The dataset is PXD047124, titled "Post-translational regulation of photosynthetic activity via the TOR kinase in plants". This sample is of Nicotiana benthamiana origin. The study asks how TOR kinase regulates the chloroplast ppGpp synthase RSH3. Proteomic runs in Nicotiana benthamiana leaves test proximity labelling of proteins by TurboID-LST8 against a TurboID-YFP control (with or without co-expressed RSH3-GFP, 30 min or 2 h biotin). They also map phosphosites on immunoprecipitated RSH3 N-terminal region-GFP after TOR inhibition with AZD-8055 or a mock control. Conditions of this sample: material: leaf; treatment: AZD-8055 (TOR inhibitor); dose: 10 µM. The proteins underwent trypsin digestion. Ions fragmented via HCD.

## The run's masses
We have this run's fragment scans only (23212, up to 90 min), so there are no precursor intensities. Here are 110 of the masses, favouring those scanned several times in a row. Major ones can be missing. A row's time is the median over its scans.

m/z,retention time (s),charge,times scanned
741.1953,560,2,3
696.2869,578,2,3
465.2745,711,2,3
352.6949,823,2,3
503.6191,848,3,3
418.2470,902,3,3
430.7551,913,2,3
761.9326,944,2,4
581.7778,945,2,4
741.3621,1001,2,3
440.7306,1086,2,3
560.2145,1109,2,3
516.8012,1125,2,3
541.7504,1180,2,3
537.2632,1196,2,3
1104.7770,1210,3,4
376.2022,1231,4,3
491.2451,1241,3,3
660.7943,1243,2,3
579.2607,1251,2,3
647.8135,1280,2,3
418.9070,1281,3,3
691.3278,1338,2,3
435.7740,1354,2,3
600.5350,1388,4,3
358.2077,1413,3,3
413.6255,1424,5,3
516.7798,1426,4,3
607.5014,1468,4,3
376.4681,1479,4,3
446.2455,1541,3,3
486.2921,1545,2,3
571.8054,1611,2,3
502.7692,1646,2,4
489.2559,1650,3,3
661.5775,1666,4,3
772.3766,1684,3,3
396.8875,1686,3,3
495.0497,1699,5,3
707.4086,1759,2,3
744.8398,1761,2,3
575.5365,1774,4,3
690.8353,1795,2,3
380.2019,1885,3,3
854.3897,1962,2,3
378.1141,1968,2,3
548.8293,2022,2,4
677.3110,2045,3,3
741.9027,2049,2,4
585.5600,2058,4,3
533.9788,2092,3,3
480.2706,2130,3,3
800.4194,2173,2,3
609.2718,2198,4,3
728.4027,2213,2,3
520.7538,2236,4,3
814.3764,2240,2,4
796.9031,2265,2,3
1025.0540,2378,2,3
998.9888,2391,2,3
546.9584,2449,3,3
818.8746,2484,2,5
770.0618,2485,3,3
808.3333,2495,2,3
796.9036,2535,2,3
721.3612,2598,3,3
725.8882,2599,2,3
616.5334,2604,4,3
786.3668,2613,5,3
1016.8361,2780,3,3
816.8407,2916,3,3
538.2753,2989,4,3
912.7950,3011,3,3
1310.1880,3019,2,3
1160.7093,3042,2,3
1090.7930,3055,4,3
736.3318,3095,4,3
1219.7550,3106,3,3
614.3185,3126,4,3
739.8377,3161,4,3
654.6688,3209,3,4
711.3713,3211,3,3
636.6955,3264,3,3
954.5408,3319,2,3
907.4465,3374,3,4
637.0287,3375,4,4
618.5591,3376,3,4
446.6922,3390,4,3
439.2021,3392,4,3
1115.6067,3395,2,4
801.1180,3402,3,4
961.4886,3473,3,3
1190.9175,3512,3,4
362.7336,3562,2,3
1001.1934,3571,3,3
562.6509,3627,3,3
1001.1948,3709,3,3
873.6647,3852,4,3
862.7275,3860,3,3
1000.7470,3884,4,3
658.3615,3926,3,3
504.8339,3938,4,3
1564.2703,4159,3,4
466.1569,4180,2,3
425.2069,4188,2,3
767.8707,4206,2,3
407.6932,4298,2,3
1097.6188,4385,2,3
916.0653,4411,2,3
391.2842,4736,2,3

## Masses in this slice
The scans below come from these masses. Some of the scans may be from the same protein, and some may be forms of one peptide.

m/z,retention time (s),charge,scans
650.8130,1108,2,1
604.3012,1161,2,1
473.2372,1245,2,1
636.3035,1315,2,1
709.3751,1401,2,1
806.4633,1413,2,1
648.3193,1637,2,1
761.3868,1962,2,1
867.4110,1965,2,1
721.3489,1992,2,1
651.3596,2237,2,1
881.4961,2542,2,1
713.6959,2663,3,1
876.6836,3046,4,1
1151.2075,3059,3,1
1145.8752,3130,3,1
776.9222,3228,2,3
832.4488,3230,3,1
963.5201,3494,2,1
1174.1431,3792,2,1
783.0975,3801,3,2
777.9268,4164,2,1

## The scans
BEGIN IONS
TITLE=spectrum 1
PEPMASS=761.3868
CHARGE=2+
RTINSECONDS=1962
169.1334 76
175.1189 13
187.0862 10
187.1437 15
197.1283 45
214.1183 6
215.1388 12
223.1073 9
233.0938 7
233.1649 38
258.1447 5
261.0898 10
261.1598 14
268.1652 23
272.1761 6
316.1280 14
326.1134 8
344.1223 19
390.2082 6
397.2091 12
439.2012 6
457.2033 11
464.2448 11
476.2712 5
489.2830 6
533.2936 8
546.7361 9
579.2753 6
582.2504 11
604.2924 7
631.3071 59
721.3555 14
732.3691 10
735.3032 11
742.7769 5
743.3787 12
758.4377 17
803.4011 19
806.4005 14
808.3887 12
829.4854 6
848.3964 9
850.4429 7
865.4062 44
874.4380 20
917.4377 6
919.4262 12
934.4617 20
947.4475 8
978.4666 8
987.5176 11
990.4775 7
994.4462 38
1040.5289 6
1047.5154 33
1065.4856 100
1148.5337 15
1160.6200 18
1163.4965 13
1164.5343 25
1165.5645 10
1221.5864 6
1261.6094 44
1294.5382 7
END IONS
ID: FLPVAEGSGMGSLEK
P(correct): 99%
Protein: Ribosome biogenesis regulatory protein (LOC104224127, A0A1U7W9W2, Nicotiana sylvestris)
Identified fragments: {"1065.4856": "y11", "631.3071": "y13^2+", "1261.6094": "y13", "865.4062": "y9", "994.4462": "y10", "233.1649": "a2", "268.1652": "internal-PVA", "721.3555": "y7", "261.1598": "b2", "808.3887": "y8", "397.2091": "internal-PVAE", "533.2936": "y5", "258.1447": "y2-H2O", "476.2712": "y4"}

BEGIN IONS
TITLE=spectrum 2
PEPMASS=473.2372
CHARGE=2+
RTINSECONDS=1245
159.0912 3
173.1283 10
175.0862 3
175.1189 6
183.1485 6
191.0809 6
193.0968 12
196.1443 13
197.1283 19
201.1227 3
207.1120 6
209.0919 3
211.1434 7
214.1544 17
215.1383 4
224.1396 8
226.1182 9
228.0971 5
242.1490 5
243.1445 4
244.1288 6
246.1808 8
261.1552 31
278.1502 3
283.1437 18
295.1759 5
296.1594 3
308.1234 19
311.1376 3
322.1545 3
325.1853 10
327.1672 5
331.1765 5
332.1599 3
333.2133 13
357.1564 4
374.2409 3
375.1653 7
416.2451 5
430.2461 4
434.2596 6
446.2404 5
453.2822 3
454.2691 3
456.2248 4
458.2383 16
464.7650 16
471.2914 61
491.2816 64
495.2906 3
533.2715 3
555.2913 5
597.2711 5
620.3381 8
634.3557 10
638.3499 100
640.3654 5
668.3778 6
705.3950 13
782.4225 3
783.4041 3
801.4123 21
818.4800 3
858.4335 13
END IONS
ID: SGYFGTSVK
P(correct): 99%
Protein: Xyloglucan endotransglucosylase/hydrolase (LOC107817239, A0A1S4CBM6, Nicotiana tabacum)
Identified fragments: {"638.3499": "y6", "491.2816": "y5", "801.4123": "y7", "308.1234": "b3", "858.4335": "y8", "333.2133": "y3", "246.1808": "y2", "620.3381": "y6-H2O", "434.2596": "y4", "416.2451": "y4-H2O", "783.4041": "y7-H2O"}

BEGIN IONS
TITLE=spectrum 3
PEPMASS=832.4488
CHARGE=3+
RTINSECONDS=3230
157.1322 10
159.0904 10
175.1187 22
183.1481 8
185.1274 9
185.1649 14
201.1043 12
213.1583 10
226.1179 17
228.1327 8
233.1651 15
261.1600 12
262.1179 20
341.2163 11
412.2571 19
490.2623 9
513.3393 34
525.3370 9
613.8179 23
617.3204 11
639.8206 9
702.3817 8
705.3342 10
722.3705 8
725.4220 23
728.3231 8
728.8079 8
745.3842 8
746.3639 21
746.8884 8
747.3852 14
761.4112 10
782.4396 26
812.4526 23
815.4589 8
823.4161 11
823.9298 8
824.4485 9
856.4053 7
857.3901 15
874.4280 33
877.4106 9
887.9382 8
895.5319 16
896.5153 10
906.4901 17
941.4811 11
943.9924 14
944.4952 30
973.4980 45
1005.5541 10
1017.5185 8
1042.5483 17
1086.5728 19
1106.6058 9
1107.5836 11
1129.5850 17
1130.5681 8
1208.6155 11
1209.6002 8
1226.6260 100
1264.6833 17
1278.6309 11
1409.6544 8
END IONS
ID: LVQAIADALFNLPSTESPDGPLVK
P(correct): 50%
Close rivals: IVQAIADALFNLPSTESPDGPLVK (50%)
Protein: Ribosome biogenesis regulatory protein (LOC104224127, A0A1U7W9W2, Nicotiana sylvestris)
Identified fragments, taking the likeliest candidate: {"1226.6260": "y12", "513.3393": "y5", "782.4396": "b8", "812.4526": "y8", "725.4220": "y7", "613.8179": "y12^2+", "412.2571": "b4", "1129.5850": "y11", "1042.5483": "y10", "895.5319": "b9", "185.1649": "a2", "1208.6155": "y12-H2O", "341.2163": "b3", "941.4811": "y9", "213.1583": "b2", "525.3370": "b5", "1209.6002": "y12-NH3"}

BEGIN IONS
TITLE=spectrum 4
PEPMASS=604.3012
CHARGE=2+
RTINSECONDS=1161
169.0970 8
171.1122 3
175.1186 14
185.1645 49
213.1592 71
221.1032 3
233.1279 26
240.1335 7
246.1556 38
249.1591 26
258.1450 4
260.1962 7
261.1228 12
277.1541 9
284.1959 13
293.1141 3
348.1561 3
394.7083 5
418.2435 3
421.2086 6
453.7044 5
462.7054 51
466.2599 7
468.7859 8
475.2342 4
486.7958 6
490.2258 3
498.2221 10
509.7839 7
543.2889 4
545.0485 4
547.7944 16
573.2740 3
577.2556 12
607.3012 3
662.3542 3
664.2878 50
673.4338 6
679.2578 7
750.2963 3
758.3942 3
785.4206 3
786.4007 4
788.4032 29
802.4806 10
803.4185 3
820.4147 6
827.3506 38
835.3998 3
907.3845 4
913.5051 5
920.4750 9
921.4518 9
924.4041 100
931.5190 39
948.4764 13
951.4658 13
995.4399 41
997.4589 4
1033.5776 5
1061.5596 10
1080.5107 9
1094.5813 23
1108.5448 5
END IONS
ID: VLAPYSSEDAR
P(correct): 99%
Protein: Pyruvate dehydrogenase E1 component subunit beta (LOC104229379, A0A1U7WP28, Nicotiana sylvestris)
Identified fragments: {"924.4041": "y8", "213.1592": "b2", "462.7054": "y8^2+", "664.2878": "y6", "185.1645": "a2", "995.4399": "y9", "246.1556": "y2", "827.3506": "y7", "233.1279": "internal-PY-CO", "175.1186": "y1", "284.1959": "b3", "261.1228": "internal-PY", "577.2556": "y5", "498.2221": "y9^2+", "169.0970": "internal-AP", "679.2578": "internal-PYSSED", "453.7044": "y8-H2O^2+", "907.3845": "y8-NH3", "348.1561": "internal-PYS", "490.2258": "y4"}

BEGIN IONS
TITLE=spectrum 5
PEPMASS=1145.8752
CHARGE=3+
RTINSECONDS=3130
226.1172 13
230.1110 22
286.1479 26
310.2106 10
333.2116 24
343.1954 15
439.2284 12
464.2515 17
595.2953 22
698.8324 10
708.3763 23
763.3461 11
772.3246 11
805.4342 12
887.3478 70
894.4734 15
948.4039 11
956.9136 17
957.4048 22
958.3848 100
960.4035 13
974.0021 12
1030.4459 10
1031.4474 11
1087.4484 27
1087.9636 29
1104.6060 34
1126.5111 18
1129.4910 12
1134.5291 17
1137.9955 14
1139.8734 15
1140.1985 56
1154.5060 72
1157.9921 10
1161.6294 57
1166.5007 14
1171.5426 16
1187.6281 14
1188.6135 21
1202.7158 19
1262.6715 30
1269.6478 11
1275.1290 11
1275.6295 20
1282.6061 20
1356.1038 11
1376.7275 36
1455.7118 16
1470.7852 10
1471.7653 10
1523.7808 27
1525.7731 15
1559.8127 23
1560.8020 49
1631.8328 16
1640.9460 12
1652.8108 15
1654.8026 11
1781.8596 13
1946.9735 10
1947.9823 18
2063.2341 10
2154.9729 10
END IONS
ID: (ac)-SRPMEEDAPVKNEEEEFNTGPLSVLMMSVK
P(correct): 99%
Protein: Small nuclear ribonucleoprotein Sm D2 (LOC104247417, A0A1U7YIG9, Nicotiana sylvestris)
Identified fragments: {"958.3848": "b8", "1154.5060": "b10", "887.3478": "b7", "1161.6294": "y11", "1140.1985": "parent-NH3^3+", "1376.7275": "y13", "1104.6060": "y10", "1262.6715": "y12", "1087.4484": "b18^2+", "1523.7808": "y14", "286.1479": "b2", "333.2116": "y3", "708.3763": "y6", "595.2953": "y5", "1282.6061": "b11", "1275.6295": "y23^2+ isotope", "1126.5111": "a10", "956.9136": "b16^2+", "464.2515": "y4", "1139.8734": "parent-H2O^3+", "894.4734": "y8", "1652.8108": "y15", "1166.5007": "b20^2+", "1137.9955": "b19^2+", "1781.8596": "y16", "1129.4910": "b19-NH3^2+", "439.2284": "y8-NH3^2+", "772.3246": "b6", "1275.1290": "y23^2+", "1356.1038": "b24-NH3^2+", "763.3461": "b13^2+", "948.4039": "b16-NH3^2+", "1157.9921": "b20-NH3^2+", "698.8324": "b12^2+", "1030.4459": "b17^2+"}

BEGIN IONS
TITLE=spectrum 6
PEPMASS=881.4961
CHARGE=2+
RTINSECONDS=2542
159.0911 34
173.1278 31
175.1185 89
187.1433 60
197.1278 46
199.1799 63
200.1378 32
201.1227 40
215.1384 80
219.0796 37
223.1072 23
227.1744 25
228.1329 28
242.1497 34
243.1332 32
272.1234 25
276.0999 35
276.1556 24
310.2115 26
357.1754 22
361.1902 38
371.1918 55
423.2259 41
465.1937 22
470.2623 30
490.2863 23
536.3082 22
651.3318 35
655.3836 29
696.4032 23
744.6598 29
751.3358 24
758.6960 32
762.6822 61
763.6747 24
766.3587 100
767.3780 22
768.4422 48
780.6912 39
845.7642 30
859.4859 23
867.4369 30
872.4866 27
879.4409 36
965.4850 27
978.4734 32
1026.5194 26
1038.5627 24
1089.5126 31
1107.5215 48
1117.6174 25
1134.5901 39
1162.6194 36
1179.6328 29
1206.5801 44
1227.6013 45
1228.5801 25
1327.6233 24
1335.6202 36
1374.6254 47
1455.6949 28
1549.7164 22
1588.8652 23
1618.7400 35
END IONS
ID: VAAEVIAEYTVTALRR
P(correct): 90%
Protein: Fructose-bisphosphate aldolase (LOC104245697, A0A1U7YCG5, Nicotiana sylvestris)
Identified fragments: {"175.1185": "y1", "371.1918": "b4", "1162.6194": "y10-NH3", "242.1497": "b3", "470.2623": "b5", "872.4866": "parent-H2O^2+", "490.2863": "y8^2+", "696.4032": "y12^2+"}

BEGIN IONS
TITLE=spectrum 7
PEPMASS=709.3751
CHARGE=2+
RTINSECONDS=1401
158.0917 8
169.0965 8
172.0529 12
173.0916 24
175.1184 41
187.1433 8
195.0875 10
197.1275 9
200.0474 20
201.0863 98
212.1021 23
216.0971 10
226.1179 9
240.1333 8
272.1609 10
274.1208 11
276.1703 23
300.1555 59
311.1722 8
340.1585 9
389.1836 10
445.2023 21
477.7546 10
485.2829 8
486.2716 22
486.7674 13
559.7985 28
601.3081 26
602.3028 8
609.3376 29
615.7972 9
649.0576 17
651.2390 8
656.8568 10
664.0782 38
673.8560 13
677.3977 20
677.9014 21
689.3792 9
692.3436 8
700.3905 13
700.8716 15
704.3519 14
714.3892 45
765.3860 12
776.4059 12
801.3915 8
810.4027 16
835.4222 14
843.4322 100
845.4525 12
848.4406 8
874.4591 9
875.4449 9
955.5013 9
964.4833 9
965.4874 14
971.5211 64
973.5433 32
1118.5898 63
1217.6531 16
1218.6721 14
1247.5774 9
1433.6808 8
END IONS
ID: AEVFKELRPNQS
P(correct): 99%
Protein: Small ribosomal subunit protein bS16c (rps16, Q3C1G1, Nicotiana sylvestris)
Identified fragments: {"843.4322": "y7", "201.0863": "b2", "971.5211": "y8", "1118.5898": "y9", "300.1555": "b3", "714.3892": "y6", "973.5433": "b8", "609.3376": "y10^2+", "559.7985": "y9^2+", "601.3081": "y5", "173.0916": "a2", "212.1021": "internal-PN", "276.1703": "internal-FK", "486.2716": "y8^2+", "445.2023": "y4", "1217.6531": "y10", "700.8716": "parent-NH3^2+", "704.3519": "b6", "673.8560": "y11^2+", "656.8568": "b11^2+", "216.0971": "y2-H2O", "477.7546": "y8-NH3^2+", "272.1609": "a3", "340.1585": "internal-PNQ"}

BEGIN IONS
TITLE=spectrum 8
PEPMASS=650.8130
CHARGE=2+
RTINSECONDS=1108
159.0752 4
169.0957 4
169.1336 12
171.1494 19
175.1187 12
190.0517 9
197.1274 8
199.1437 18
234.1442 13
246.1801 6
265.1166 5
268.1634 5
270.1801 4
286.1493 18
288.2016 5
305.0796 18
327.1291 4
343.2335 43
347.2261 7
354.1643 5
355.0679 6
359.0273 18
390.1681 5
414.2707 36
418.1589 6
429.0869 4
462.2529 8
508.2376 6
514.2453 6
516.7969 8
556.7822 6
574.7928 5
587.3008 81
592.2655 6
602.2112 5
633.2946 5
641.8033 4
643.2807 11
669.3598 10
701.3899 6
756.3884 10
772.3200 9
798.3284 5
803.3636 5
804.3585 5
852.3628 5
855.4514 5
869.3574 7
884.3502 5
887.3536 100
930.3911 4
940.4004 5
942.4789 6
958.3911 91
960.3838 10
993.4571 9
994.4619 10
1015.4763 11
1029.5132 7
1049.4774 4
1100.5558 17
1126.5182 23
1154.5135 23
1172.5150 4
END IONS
Relative to scan 5, this peptide measures about 2134.99 Da lighter. Shared peaks include that scan's b2, b6, b7, b8 and b10.
ID: (ac)-SRPMEEDAPVK
P(correct): 99%
Protein: Small nuclear ribonucleoprotein Sm D2 (LOC104247417, A0A1U7YIG9, Nicotiana sylvestris)
Identified fragments: {"887.3536": "b7", "958.3911": "b8", "343.2335": "y3", "414.2707": "y4", "1126.5182": "a10", "1154.5135": "b10", "286.1493": "b2", "169.1336": "internal-PV-CO", "643.2807": "b5", "1015.4763": "y9", "772.3200": "b6", "197.1274": "internal-PV", "508.2376": "y9^2+", "514.2453": "b4", "246.1801": "y2", "602.2112": "internal-PMEED", "268.1634": "internal-APV", "930.3911": "a8", "641.8033": "parent-H2O^2+", "169.0957": "internal-AP"}

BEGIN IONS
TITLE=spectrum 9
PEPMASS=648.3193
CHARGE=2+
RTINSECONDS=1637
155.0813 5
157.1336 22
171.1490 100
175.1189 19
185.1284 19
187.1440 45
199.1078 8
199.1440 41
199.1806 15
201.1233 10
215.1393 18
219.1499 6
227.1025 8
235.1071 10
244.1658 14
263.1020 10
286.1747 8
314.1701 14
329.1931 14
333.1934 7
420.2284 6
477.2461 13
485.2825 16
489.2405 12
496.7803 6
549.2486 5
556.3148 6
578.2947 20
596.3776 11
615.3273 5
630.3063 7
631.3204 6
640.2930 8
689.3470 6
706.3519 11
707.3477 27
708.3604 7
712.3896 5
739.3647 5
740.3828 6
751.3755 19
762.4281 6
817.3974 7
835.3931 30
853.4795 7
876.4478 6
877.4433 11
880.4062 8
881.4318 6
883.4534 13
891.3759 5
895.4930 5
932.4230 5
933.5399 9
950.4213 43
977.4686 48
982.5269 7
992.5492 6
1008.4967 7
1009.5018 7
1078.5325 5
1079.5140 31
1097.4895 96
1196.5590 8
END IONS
ID: VVFDEQTGSWK
P(correct): 99%
Protein: Ribosome biogenesis regulatory protein (LOC104224127, A0A1U7W9W2, Nicotiana sylvestris)
Identified fragments: {"171.1490": "a2", "1097.4895": "y9", "950.4213": "y8", "199.1440": "b2", "835.3931": "y7", "578.2947": "y5", "477.2461": "y4", "706.3519": "y6", "235.1071": "internal-FD-CO", "263.1020": "internal-FD", "1196.5590": "y10", "333.1934": "y2", "420.2284": "y3", "549.2486": "y9^2+"}

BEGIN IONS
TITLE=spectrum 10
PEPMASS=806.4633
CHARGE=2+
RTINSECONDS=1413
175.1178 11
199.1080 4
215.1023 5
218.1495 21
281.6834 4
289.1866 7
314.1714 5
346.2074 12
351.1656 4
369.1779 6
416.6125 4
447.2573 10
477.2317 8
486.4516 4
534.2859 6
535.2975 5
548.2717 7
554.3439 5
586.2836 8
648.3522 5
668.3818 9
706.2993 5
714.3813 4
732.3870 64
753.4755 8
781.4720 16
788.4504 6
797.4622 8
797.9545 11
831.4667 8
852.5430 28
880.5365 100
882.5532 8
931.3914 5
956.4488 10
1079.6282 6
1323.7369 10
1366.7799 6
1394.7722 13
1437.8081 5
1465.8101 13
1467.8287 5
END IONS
ID: ARAAALNIVPTSTGAAK
P(correct): 99%
Protein: Glyceraldehyde-3-phosphate dehydrogenase A, chloroplastic (GAPA, P09043, Nicotiana tabacum) (or a close relative)
Identified fragments: {"880.5365": "b9", "732.3870": "y8", "852.5430": "a9", "218.1495": "y2", "781.4720": "b8", "1394.7722": "b15", "1465.8101": "b16", "346.2074": "y4", "797.9545": "parent-NH3^2+", "447.2573": "y5", "1323.7369": "b14", "668.3818": "b7", "797.4622": "parent-H2O^2+", "753.4755": "a8", "289.1866": "y3", "534.2859": "y6", "1366.7799": "y15-H2O", "1437.8081": "a16", "554.3439": "b6", "714.3813": "y8-H2O", "199.1080": "internal-PT"}

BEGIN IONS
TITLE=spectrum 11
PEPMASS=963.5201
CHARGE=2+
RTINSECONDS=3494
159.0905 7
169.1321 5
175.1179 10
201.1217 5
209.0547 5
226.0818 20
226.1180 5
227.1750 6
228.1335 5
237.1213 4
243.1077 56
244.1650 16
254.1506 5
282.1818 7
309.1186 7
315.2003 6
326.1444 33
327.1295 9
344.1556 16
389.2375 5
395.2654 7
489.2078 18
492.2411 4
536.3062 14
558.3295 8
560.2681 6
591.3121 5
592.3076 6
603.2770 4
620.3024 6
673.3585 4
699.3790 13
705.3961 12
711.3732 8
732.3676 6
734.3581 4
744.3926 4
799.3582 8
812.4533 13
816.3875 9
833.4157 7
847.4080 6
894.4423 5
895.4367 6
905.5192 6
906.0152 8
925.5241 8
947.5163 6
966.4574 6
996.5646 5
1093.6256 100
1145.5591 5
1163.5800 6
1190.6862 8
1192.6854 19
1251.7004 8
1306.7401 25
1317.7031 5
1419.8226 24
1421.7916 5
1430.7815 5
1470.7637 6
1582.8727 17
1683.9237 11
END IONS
ID: NQTYLNVPAILYFLEK
P(correct): 99%
Protein: Small ribosomal subunit protein bS16c (rps16, Q3C1G1, Nicotiana sylvestris)
Identified fragments: {"1093.6256": "y9", "243.1077": "b2", "326.1444": "b3-H2O", "1306.7401": "y11", "1419.8226": "y12", "226.0818": "b2-NH3", "1192.6854": "y10", "489.2078": "b4-H2O", "1582.8727": "y13", "344.1556": "b3", "536.3062": "y4", "699.3790": "y5", "812.4533": "y6", "705.3961": "internal-PAILYF", "1683.9237": "y14", "816.3875": "b7-NH3", "327.1295": "b3-NH3", "558.3295": "internal-PAILY", "925.5241": "y7", "395.2654": "internal-PAIL", "282.1818": "internal-PAI", "833.4157": "b7", "592.3076": "a5", "227.1750": "internal-IL", "620.3024": "b5", "996.5646": "y8", "389.2375": "y3", "228.1335": "internal-LN", "603.2770": "b5-NH3", "734.3581": "b6", "492.2411": "internal-TYLN"}

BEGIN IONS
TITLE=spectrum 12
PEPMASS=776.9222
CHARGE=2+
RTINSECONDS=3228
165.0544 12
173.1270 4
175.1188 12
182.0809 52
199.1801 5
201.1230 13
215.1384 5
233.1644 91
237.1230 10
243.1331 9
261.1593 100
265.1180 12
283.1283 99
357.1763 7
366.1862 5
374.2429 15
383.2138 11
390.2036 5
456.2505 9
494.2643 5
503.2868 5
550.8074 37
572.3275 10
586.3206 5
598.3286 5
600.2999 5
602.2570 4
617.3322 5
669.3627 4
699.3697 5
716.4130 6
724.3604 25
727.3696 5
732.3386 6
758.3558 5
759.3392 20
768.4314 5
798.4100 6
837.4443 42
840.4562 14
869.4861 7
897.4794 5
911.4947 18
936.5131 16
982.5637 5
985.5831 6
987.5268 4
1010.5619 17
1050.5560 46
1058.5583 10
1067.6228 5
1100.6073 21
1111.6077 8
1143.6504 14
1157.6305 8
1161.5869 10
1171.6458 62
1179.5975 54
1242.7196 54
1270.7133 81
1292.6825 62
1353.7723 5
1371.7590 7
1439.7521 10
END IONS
ID: unassigned

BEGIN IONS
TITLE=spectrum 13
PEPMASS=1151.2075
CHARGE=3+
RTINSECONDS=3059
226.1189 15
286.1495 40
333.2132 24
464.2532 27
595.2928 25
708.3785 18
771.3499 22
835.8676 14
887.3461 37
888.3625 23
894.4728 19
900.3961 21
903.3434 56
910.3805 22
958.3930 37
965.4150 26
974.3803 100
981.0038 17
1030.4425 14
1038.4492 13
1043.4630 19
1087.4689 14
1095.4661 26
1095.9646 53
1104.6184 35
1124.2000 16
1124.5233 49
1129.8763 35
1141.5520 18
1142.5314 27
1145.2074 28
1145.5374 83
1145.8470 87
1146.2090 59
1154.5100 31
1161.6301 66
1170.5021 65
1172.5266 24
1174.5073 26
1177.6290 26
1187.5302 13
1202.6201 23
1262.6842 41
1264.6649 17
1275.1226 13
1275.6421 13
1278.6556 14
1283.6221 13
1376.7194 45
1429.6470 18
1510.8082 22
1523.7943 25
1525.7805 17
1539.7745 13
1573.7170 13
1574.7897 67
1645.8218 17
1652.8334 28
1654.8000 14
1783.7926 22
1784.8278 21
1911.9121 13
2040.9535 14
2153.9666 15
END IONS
Relative to scan 5, this peptide measures about 16.00 Da heavier. The peaks in common include that scan's y8, y10, y11, y12, y13, y14, y15 and y23^2+. Shifted by that mass, divided by the ion's charge: that scan's b7 to 903.3434, b8 to 974.3803, b10 to 1170.5021, b13^2+ to 771.3499, b17^2+ to 1038.4492.
ID: (ac)-SRPM(ox)EEDAPVKNEEEEFNTGPLSVLMMSVK
P(correct): 99%
Protein: Small nuclear ribonucleoprotein Sm D2 (LOC104247417, A0A1U7YIG9, Nicotiana sylvestris)
Identified fragments: {"974.3803": "b8", "1145.5374": "parent-NH3^3+", "1161.6301": "y11", "1170.5021": "b10", "903.3434": "b7", "1095.9646": "b18^2+ isotope", "1376.7194": "y13", "1262.6842": "y12", "286.1495": "b2", "1104.6184": "y10", "1129.8763": "parent-CH4SO^3+", "1652.8334": "y15", "1145.2074": "parent-H2O^3+", "464.2532": "y4", "1174.5073": "b20^2+", "1095.4661": "b18^2+", "1523.7943": "y14", "595.2928": "y5", "333.2132": "y3", "771.3499": "b13^2+", "900.3961": "b15^2+", "894.4728": "y8", "708.3785": "y6", "1141.5520": "y20^2+", "2153.9666": "y19", "835.8676": "b14^2+", "1038.4492": "b17^2+", "1275.1226": "y23^2+"}

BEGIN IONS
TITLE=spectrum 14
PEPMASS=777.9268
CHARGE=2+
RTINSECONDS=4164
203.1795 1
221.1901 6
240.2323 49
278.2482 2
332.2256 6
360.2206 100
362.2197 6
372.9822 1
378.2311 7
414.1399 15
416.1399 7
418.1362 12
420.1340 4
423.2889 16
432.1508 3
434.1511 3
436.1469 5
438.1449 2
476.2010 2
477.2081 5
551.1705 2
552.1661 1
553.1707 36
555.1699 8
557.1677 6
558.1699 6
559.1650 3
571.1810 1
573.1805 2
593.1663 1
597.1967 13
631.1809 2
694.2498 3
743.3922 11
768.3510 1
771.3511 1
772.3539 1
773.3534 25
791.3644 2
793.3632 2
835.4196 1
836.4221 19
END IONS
ID: no confident match

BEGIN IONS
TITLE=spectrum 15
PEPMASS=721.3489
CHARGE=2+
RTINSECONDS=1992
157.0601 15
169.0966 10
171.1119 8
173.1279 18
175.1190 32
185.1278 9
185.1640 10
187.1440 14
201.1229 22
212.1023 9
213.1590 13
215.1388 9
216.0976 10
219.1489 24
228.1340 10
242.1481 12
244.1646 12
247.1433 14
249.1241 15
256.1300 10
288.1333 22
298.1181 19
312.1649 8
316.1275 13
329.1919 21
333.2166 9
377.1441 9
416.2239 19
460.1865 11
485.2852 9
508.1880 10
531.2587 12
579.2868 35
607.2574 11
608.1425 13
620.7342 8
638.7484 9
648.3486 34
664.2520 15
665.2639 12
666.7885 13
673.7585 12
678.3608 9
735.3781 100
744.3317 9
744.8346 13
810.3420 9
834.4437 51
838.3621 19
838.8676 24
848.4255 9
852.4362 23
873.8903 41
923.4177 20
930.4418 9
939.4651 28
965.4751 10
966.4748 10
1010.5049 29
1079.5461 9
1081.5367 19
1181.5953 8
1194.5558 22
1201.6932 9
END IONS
ID: VFDNMVGVYSPGR via the M+1 peak
P(correct): 99%
Protein: Alkaline/neutral invertase (LOC104217782, A0A1U7VN61, Nicotiana sylvestris)
Identified fragments: {"735.3781": "y7", "834.4437": "y8", "579.2868": "y5", "175.1190": "y1", "219.1489": "a2", "1194.5558": "y11", "329.1919": "y3", "416.2239": "y4", "247.1433": "b2", "531.2587": "y10-H2O^2+", "607.2574": "b5", "460.1865": "internal-DNMV", "966.4748": "y9 isotope", "965.4751": "y9", "508.1880": "internal-FDNM", "678.3608": "y6", "377.1441": "internal-FDN", "312.1649": "y3-NH3"}

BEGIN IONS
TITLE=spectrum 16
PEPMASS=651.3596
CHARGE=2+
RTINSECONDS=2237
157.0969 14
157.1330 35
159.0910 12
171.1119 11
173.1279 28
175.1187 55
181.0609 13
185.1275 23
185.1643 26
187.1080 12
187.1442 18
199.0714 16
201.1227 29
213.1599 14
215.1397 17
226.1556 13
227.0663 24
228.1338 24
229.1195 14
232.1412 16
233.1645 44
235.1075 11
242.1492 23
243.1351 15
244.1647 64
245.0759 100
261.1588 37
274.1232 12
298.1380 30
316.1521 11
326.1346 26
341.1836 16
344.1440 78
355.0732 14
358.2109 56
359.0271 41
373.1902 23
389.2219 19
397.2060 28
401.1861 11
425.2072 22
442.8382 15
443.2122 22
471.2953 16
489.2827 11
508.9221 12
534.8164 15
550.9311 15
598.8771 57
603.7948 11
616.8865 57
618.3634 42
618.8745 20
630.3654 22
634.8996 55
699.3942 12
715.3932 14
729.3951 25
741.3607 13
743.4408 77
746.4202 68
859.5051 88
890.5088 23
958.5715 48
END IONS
ID: EDVVIQFINPK
P(correct): 99%
Protein: Nascent polypeptide-associated complex subunit beta (LOC104242433, A0A1U7YAB9, Nicotiana sylvestris)
Identified fragments: {"245.0759": "b2", "859.5051": "y7", "344.1440": "b3", "746.4202": "y6", "244.1647": "y2", "358.2109": "y3", "958.5715": "y8", "618.3634": "y5", "326.1346": "b3-H2O", "729.3951": "y6-NH3", "227.0663": "b2-H2O", "443.2122": "b4", "425.2072": "b4-H2O", "341.1836": "y3-NH3", "471.2953": "y4", "226.1556": "y2-H2O", "316.1521": "a3"}

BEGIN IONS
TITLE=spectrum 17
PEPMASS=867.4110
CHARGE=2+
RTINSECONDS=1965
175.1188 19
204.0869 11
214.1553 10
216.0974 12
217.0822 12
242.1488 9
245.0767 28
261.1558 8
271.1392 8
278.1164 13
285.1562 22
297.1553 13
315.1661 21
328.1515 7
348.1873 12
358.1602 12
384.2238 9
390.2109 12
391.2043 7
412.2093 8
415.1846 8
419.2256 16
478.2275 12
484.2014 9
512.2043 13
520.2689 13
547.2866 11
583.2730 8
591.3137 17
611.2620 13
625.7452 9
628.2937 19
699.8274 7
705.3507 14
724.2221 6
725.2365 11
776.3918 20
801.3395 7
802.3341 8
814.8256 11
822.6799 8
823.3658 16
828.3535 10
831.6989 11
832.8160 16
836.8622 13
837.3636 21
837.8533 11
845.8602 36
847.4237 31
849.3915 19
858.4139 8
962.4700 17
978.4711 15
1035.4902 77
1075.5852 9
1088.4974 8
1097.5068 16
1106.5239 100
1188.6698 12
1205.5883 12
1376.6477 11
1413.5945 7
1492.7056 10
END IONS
ID: DELGNVAGMAANATASGGK
P(correct): 99%
Protein: Ribosome biogenesis regulatory protein (LOC104224127, A0A1U7W9W2, Nicotiana sylvestris)
Identified fragments: {"1106.5239": "y13", "1035.4902": "y12", "847.4237": "y10", "245.0767": "b2", "285.1562": "internal-LGN", "776.3918": "y9", "628.2937": "b6", "591.3137": "y7", "419.2256": "y5", "978.4711": "y11", "705.3507": "y8", "512.2043": "b5-NH3", "611.2620": "b6-NH3", "520.2689": "y6", "348.1873": "y4", "217.0822": "a2", "1205.5883": "y14", "358.1602": "b3", "216.0974": "internal-ASG", "1376.6477": "y16", "384.2238": "internal-LGNV", "858.4139": "parent-H2O^2+", "271.1392": "internal-GNV", "261.1558": "y3", "415.1846": "b4"}

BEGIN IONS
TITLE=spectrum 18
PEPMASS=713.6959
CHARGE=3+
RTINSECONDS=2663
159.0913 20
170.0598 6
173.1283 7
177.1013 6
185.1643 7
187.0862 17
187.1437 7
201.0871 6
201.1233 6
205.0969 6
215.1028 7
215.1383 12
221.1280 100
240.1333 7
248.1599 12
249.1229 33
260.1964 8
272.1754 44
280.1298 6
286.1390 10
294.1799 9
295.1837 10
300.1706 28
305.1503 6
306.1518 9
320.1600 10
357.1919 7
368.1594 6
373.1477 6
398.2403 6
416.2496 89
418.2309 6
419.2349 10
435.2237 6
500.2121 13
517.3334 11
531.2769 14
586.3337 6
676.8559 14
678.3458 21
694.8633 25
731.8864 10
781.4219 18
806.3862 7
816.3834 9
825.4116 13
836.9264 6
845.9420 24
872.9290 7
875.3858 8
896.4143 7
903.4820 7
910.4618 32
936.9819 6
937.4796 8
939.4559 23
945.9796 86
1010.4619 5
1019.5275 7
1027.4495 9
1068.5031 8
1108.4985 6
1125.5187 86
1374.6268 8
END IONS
ID: TFAEEVNAAFREAADKELK
P(correct): 99%
Protein: Glyceraldehyde-3-phosphate dehydrogenase A, chloroplastic (GAPA, P09043, Nicotiana tabacum)
Identified fragments: {"221.1280": "a2", "945.9796": "y17^2+", "249.1229": "b2", "910.4618": "y16^2+", "845.9420": "y15^2+", "781.4219": "y14^2+", "517.3334": "y4", "731.8864": "y13^2+", "320.1600": "b3", "260.1964": "y2", "937.4796": "y17-H2O^2+ isotope", "903.4820": "y8", "936.9819": "y17-H2O^2+"}

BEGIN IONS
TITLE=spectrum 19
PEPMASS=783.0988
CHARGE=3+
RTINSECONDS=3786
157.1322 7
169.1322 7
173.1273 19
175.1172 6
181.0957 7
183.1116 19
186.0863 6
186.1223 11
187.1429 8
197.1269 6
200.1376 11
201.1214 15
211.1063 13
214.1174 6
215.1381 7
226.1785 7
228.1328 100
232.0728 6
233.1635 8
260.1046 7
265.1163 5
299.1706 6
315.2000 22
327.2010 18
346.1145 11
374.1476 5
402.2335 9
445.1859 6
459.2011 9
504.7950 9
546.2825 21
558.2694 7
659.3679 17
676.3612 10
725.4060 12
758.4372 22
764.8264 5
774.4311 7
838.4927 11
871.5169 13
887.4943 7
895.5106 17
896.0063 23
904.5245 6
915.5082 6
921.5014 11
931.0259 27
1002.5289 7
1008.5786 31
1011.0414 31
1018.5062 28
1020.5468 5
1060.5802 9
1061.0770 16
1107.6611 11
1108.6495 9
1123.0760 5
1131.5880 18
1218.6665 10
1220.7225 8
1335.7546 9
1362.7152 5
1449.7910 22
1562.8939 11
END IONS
ID: LNVC(cam)ANLLNDLVHLVIGSSPAK
P(correct): 99%
Protein: 14 kDa proline-rich protein DC2.15-like (LOC104244743, A0A1U7Y5X0, Nicotiana sylvestris)
Identified fragments: {"228.1328": "b2", "1008.5786": "y10", "1011.0414": "y19^2+", "931.0259": "y18^2+", "896.0063": "y17^2+ isotope", "758.4372": "y8", "315.2000": "y3", "1449.7910": "y14", "546.2825": "y6", "327.2010": "b3", "659.3679": "y7", "895.5106": "y17^2+", "1061.0770": "y20^2+ isotope", "201.1214": "y2-NH3", "871.5169": "y9", "211.1063": "b2-NH3", "725.4060": "y14^2+", "838.4927": "y16^2+", "1107.6611": "y11", "346.1145": "internal-C(cam)AN", "186.1223": "internal-NV-CO", "200.1376": "a2", "1562.8939": "y15", "921.5014": "b17-NH3^2+", "1335.7546": "y13", "402.2335": "y4", "459.2011": "internal-C(cam)ANL", "504.7950": "y10^2+", "1060.5802": "y20^2+", "1220.7225": "y12", "1002.5289": "y19-NH3^2+", "558.2694": "b5", "260.1046": "internal-VC(cam)", "299.1706": "internal-ANL", "214.1174": "internal-NV", "232.0728": "internal-C(cam)A", "445.1859": "internal-NVC(cam)A", "186.0863": "internal-AN", "374.1476": "internal-NVC(cam)"}

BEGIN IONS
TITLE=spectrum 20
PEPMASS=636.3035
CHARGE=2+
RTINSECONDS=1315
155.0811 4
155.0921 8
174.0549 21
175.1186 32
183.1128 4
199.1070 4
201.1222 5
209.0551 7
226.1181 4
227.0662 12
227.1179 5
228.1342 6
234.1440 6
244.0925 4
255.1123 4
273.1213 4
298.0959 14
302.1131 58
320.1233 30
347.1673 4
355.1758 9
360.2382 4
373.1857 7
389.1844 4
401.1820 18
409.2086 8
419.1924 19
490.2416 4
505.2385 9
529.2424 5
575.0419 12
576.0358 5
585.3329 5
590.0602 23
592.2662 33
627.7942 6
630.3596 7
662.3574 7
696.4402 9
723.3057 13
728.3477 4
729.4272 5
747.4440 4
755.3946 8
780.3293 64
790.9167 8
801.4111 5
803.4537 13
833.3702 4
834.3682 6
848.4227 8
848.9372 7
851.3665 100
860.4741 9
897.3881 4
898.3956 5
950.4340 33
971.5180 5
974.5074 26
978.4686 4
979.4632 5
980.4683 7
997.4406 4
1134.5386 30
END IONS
ID: HC(cam)NMVLENVR
P(correct): 99%
Protein: Small nuclear ribonucleoprotein Sm D2 (LOC104247417, A0A1U7YIG9, Nicotiana sylvestris)
Identified fragments: {"175.1186": "y1", "1134.5386": "y9", "974.5074": "y8", "298.0959": "b2", "860.4741": "y7", "630.3596": "y5", "627.7942": "parent-NH3^2+", "729.4272": "y6"}

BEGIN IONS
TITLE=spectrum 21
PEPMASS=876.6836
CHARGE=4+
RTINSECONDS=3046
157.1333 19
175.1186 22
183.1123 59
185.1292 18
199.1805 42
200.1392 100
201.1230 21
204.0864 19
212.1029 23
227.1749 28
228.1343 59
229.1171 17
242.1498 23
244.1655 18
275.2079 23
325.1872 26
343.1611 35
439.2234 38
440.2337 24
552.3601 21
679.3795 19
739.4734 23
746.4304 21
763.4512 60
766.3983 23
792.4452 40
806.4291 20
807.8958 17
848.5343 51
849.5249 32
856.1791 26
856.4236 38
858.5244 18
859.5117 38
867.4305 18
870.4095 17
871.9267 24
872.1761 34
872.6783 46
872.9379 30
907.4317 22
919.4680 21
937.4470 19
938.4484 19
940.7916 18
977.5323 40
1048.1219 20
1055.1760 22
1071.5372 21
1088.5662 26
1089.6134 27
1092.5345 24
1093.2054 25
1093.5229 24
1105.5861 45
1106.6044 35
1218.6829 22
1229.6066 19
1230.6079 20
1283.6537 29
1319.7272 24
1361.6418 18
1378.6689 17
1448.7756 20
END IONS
ID: no peptide assigned

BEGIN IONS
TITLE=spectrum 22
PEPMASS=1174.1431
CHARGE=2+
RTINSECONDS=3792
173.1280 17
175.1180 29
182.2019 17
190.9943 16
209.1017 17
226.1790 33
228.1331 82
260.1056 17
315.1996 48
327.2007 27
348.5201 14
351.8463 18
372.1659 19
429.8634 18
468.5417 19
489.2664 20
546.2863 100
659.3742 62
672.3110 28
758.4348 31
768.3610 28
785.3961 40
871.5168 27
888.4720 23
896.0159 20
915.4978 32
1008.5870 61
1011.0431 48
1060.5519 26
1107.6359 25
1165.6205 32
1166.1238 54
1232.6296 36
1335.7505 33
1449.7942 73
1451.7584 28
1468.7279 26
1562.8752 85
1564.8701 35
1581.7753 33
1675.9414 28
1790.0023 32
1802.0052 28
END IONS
Same neutral mass as scan 19, in a different charge state and at about the same time. The peaks in common include that scan's y7, y8, y9, y10, y13, y14, y15 and y19^2+.
ID: LNVC(cam)ANLLNDLVHLVIGSSPAK
P(correct): 99%
Protein: 14 kDa proline-rich protein DC2.15-like (LOC104244743, A0A1U7Y5X0, Nicotiana sylvestris)
Identified fragments: {"546.2863": "y6", "1562.8752": "y15", "228.1331": "b2", "1449.7942": "y14", "659.3742": "y7", "1008.5870": "y10", "1166.1238": "parent-NH3^2+ isotope", "1011.0431": "y19^2+", "315.1996": "y3", "785.3961": "b7", "1335.7505": "y13", "1790.0023": "y17", "1165.6205": "parent-NH3^2+", "758.4348": "y8", "1802.0052": "b16", "1675.9414": "y16", "672.3110": "b6", "768.3610": "b7-NH3", "327.2007": "b3", "871.5168": "y9", "1107.6359": "y11", "489.2664": "y5", "260.1056": "internal-VC(cam)"}

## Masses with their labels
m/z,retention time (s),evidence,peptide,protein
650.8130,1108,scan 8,(ac)-SRPMEEDAPVK,Small nuclear ribonucleoprotein Sm D2 (A0A1U7YIG9)
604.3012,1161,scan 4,VLAPYSSEDAR,Pyruvate dehydrogenase E1 component subunit beta (A0A1U7WP28)
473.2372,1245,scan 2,SGYFGTSVK,Xyloglucan endotransglucosylase/hydrolase (A0A1S4CBM6)
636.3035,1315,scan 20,HC(cam)NMVLENVR,Small nuclear ribonucleoprotein Sm D2 (A0A1U7YIG9)
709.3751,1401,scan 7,AEVFKELRPNQS,rps16
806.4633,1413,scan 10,ARAAALNIVPTSTGAAK,GAPA (or a close relative)
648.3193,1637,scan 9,VVFDEQTGSWK,Ribosome biogenesis regulatory protein (A0A1U7W9W2)
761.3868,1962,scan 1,FLPVAEGSGMGSLEK,Ribosome biogenesis regulatory protein (A0A1U7W9W2)
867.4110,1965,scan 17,DELGNVAGMAANATASGGK,Ribosome biogenesis regulatory protein (A0A1U7W9W2)
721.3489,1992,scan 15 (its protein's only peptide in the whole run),VFDNMVGVYSPGR via the M+1 peak,Alkaline/neutral invertase (A0A1U7VN61) (rests on one peptide)
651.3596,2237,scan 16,EDVVIQFINPK,Nascent polypeptide-associated complex subunit beta (A0A1U7YAB9)
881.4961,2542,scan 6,VAAEVIAEYTVTALRR,Fructose-bisphosphate aldolase (A0A1U7YCG5)
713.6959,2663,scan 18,TFAEEVNAAFREAADKELK,GAPA
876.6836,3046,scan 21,unassigned,-
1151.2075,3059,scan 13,(ac)-SRPM(ox)EEDAPVKNEEEEFNTGPLSVLMMSVK,Small nuclear ribonucleoprotein Sm D2 (A0A1U7YIG9)
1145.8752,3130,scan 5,(ac)-SRPMEEDAPVKNEEEEFNTGPLSVLMMSVK,Small nuclear ribonucleoprotein Sm D2 (A0A1U7YIG9)
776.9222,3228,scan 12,unassigned,-
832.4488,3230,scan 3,LVQAIADALFNLPSTESPDGPLVK (I or L uncertain),Ribosome biogenesis regulatory protein (A0A1U7W9W2)
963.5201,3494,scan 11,NQTYLNVPAILYFLEK,rps16
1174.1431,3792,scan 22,LNVC(cam)ANLLNDLVHLVIGSSPAK,14 kDa proline-rich protein DC2.15-like (A0A1U7Y5X0)
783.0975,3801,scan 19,LNVC(cam)ANLLNDLVHLVIGSSPAK,14 kDa proline-rich protein DC2.15-like (A0A1U7Y5X0)
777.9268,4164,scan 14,unassigned,-

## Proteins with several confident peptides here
- Scans 1, 3, 9 and 17: 4 peptides of Ribosome biogenesis regulatory protein (LOC104224127, A0A1U7W9W2, Nicotiana sylvestris). These scans cover residues 46-69, 109-119, 206-224 and 244-258 of its 331 residues.
- Scans 5, 8, 13 and 20: 3 peptides of Small nuclear ribonucleoprotein Sm D2 (LOC104247417, A0A1U7YIG9, Nicotiana sylvestris). These scans cover residues 2-31 and 56-65 of its 108 residues.
- Scans 7 and 11: 2 peptides of Small ribosomal subunit protein bS16c (rps16, Q3C1G1, Nicotiana sylvestris). These scans cover residues 44-59 and 74-85 of its 85 residues.
- Scans 10 and 18: 2 peptides of Glyceraldehyde-3-phosphate dehydrogenase A, chloroplastic (GAPA, P09043, Nicotiana tabacum). These scans cover residues 255-271 and 309-327 of its 392 residues. 1 of the peptides could also come from a close relative.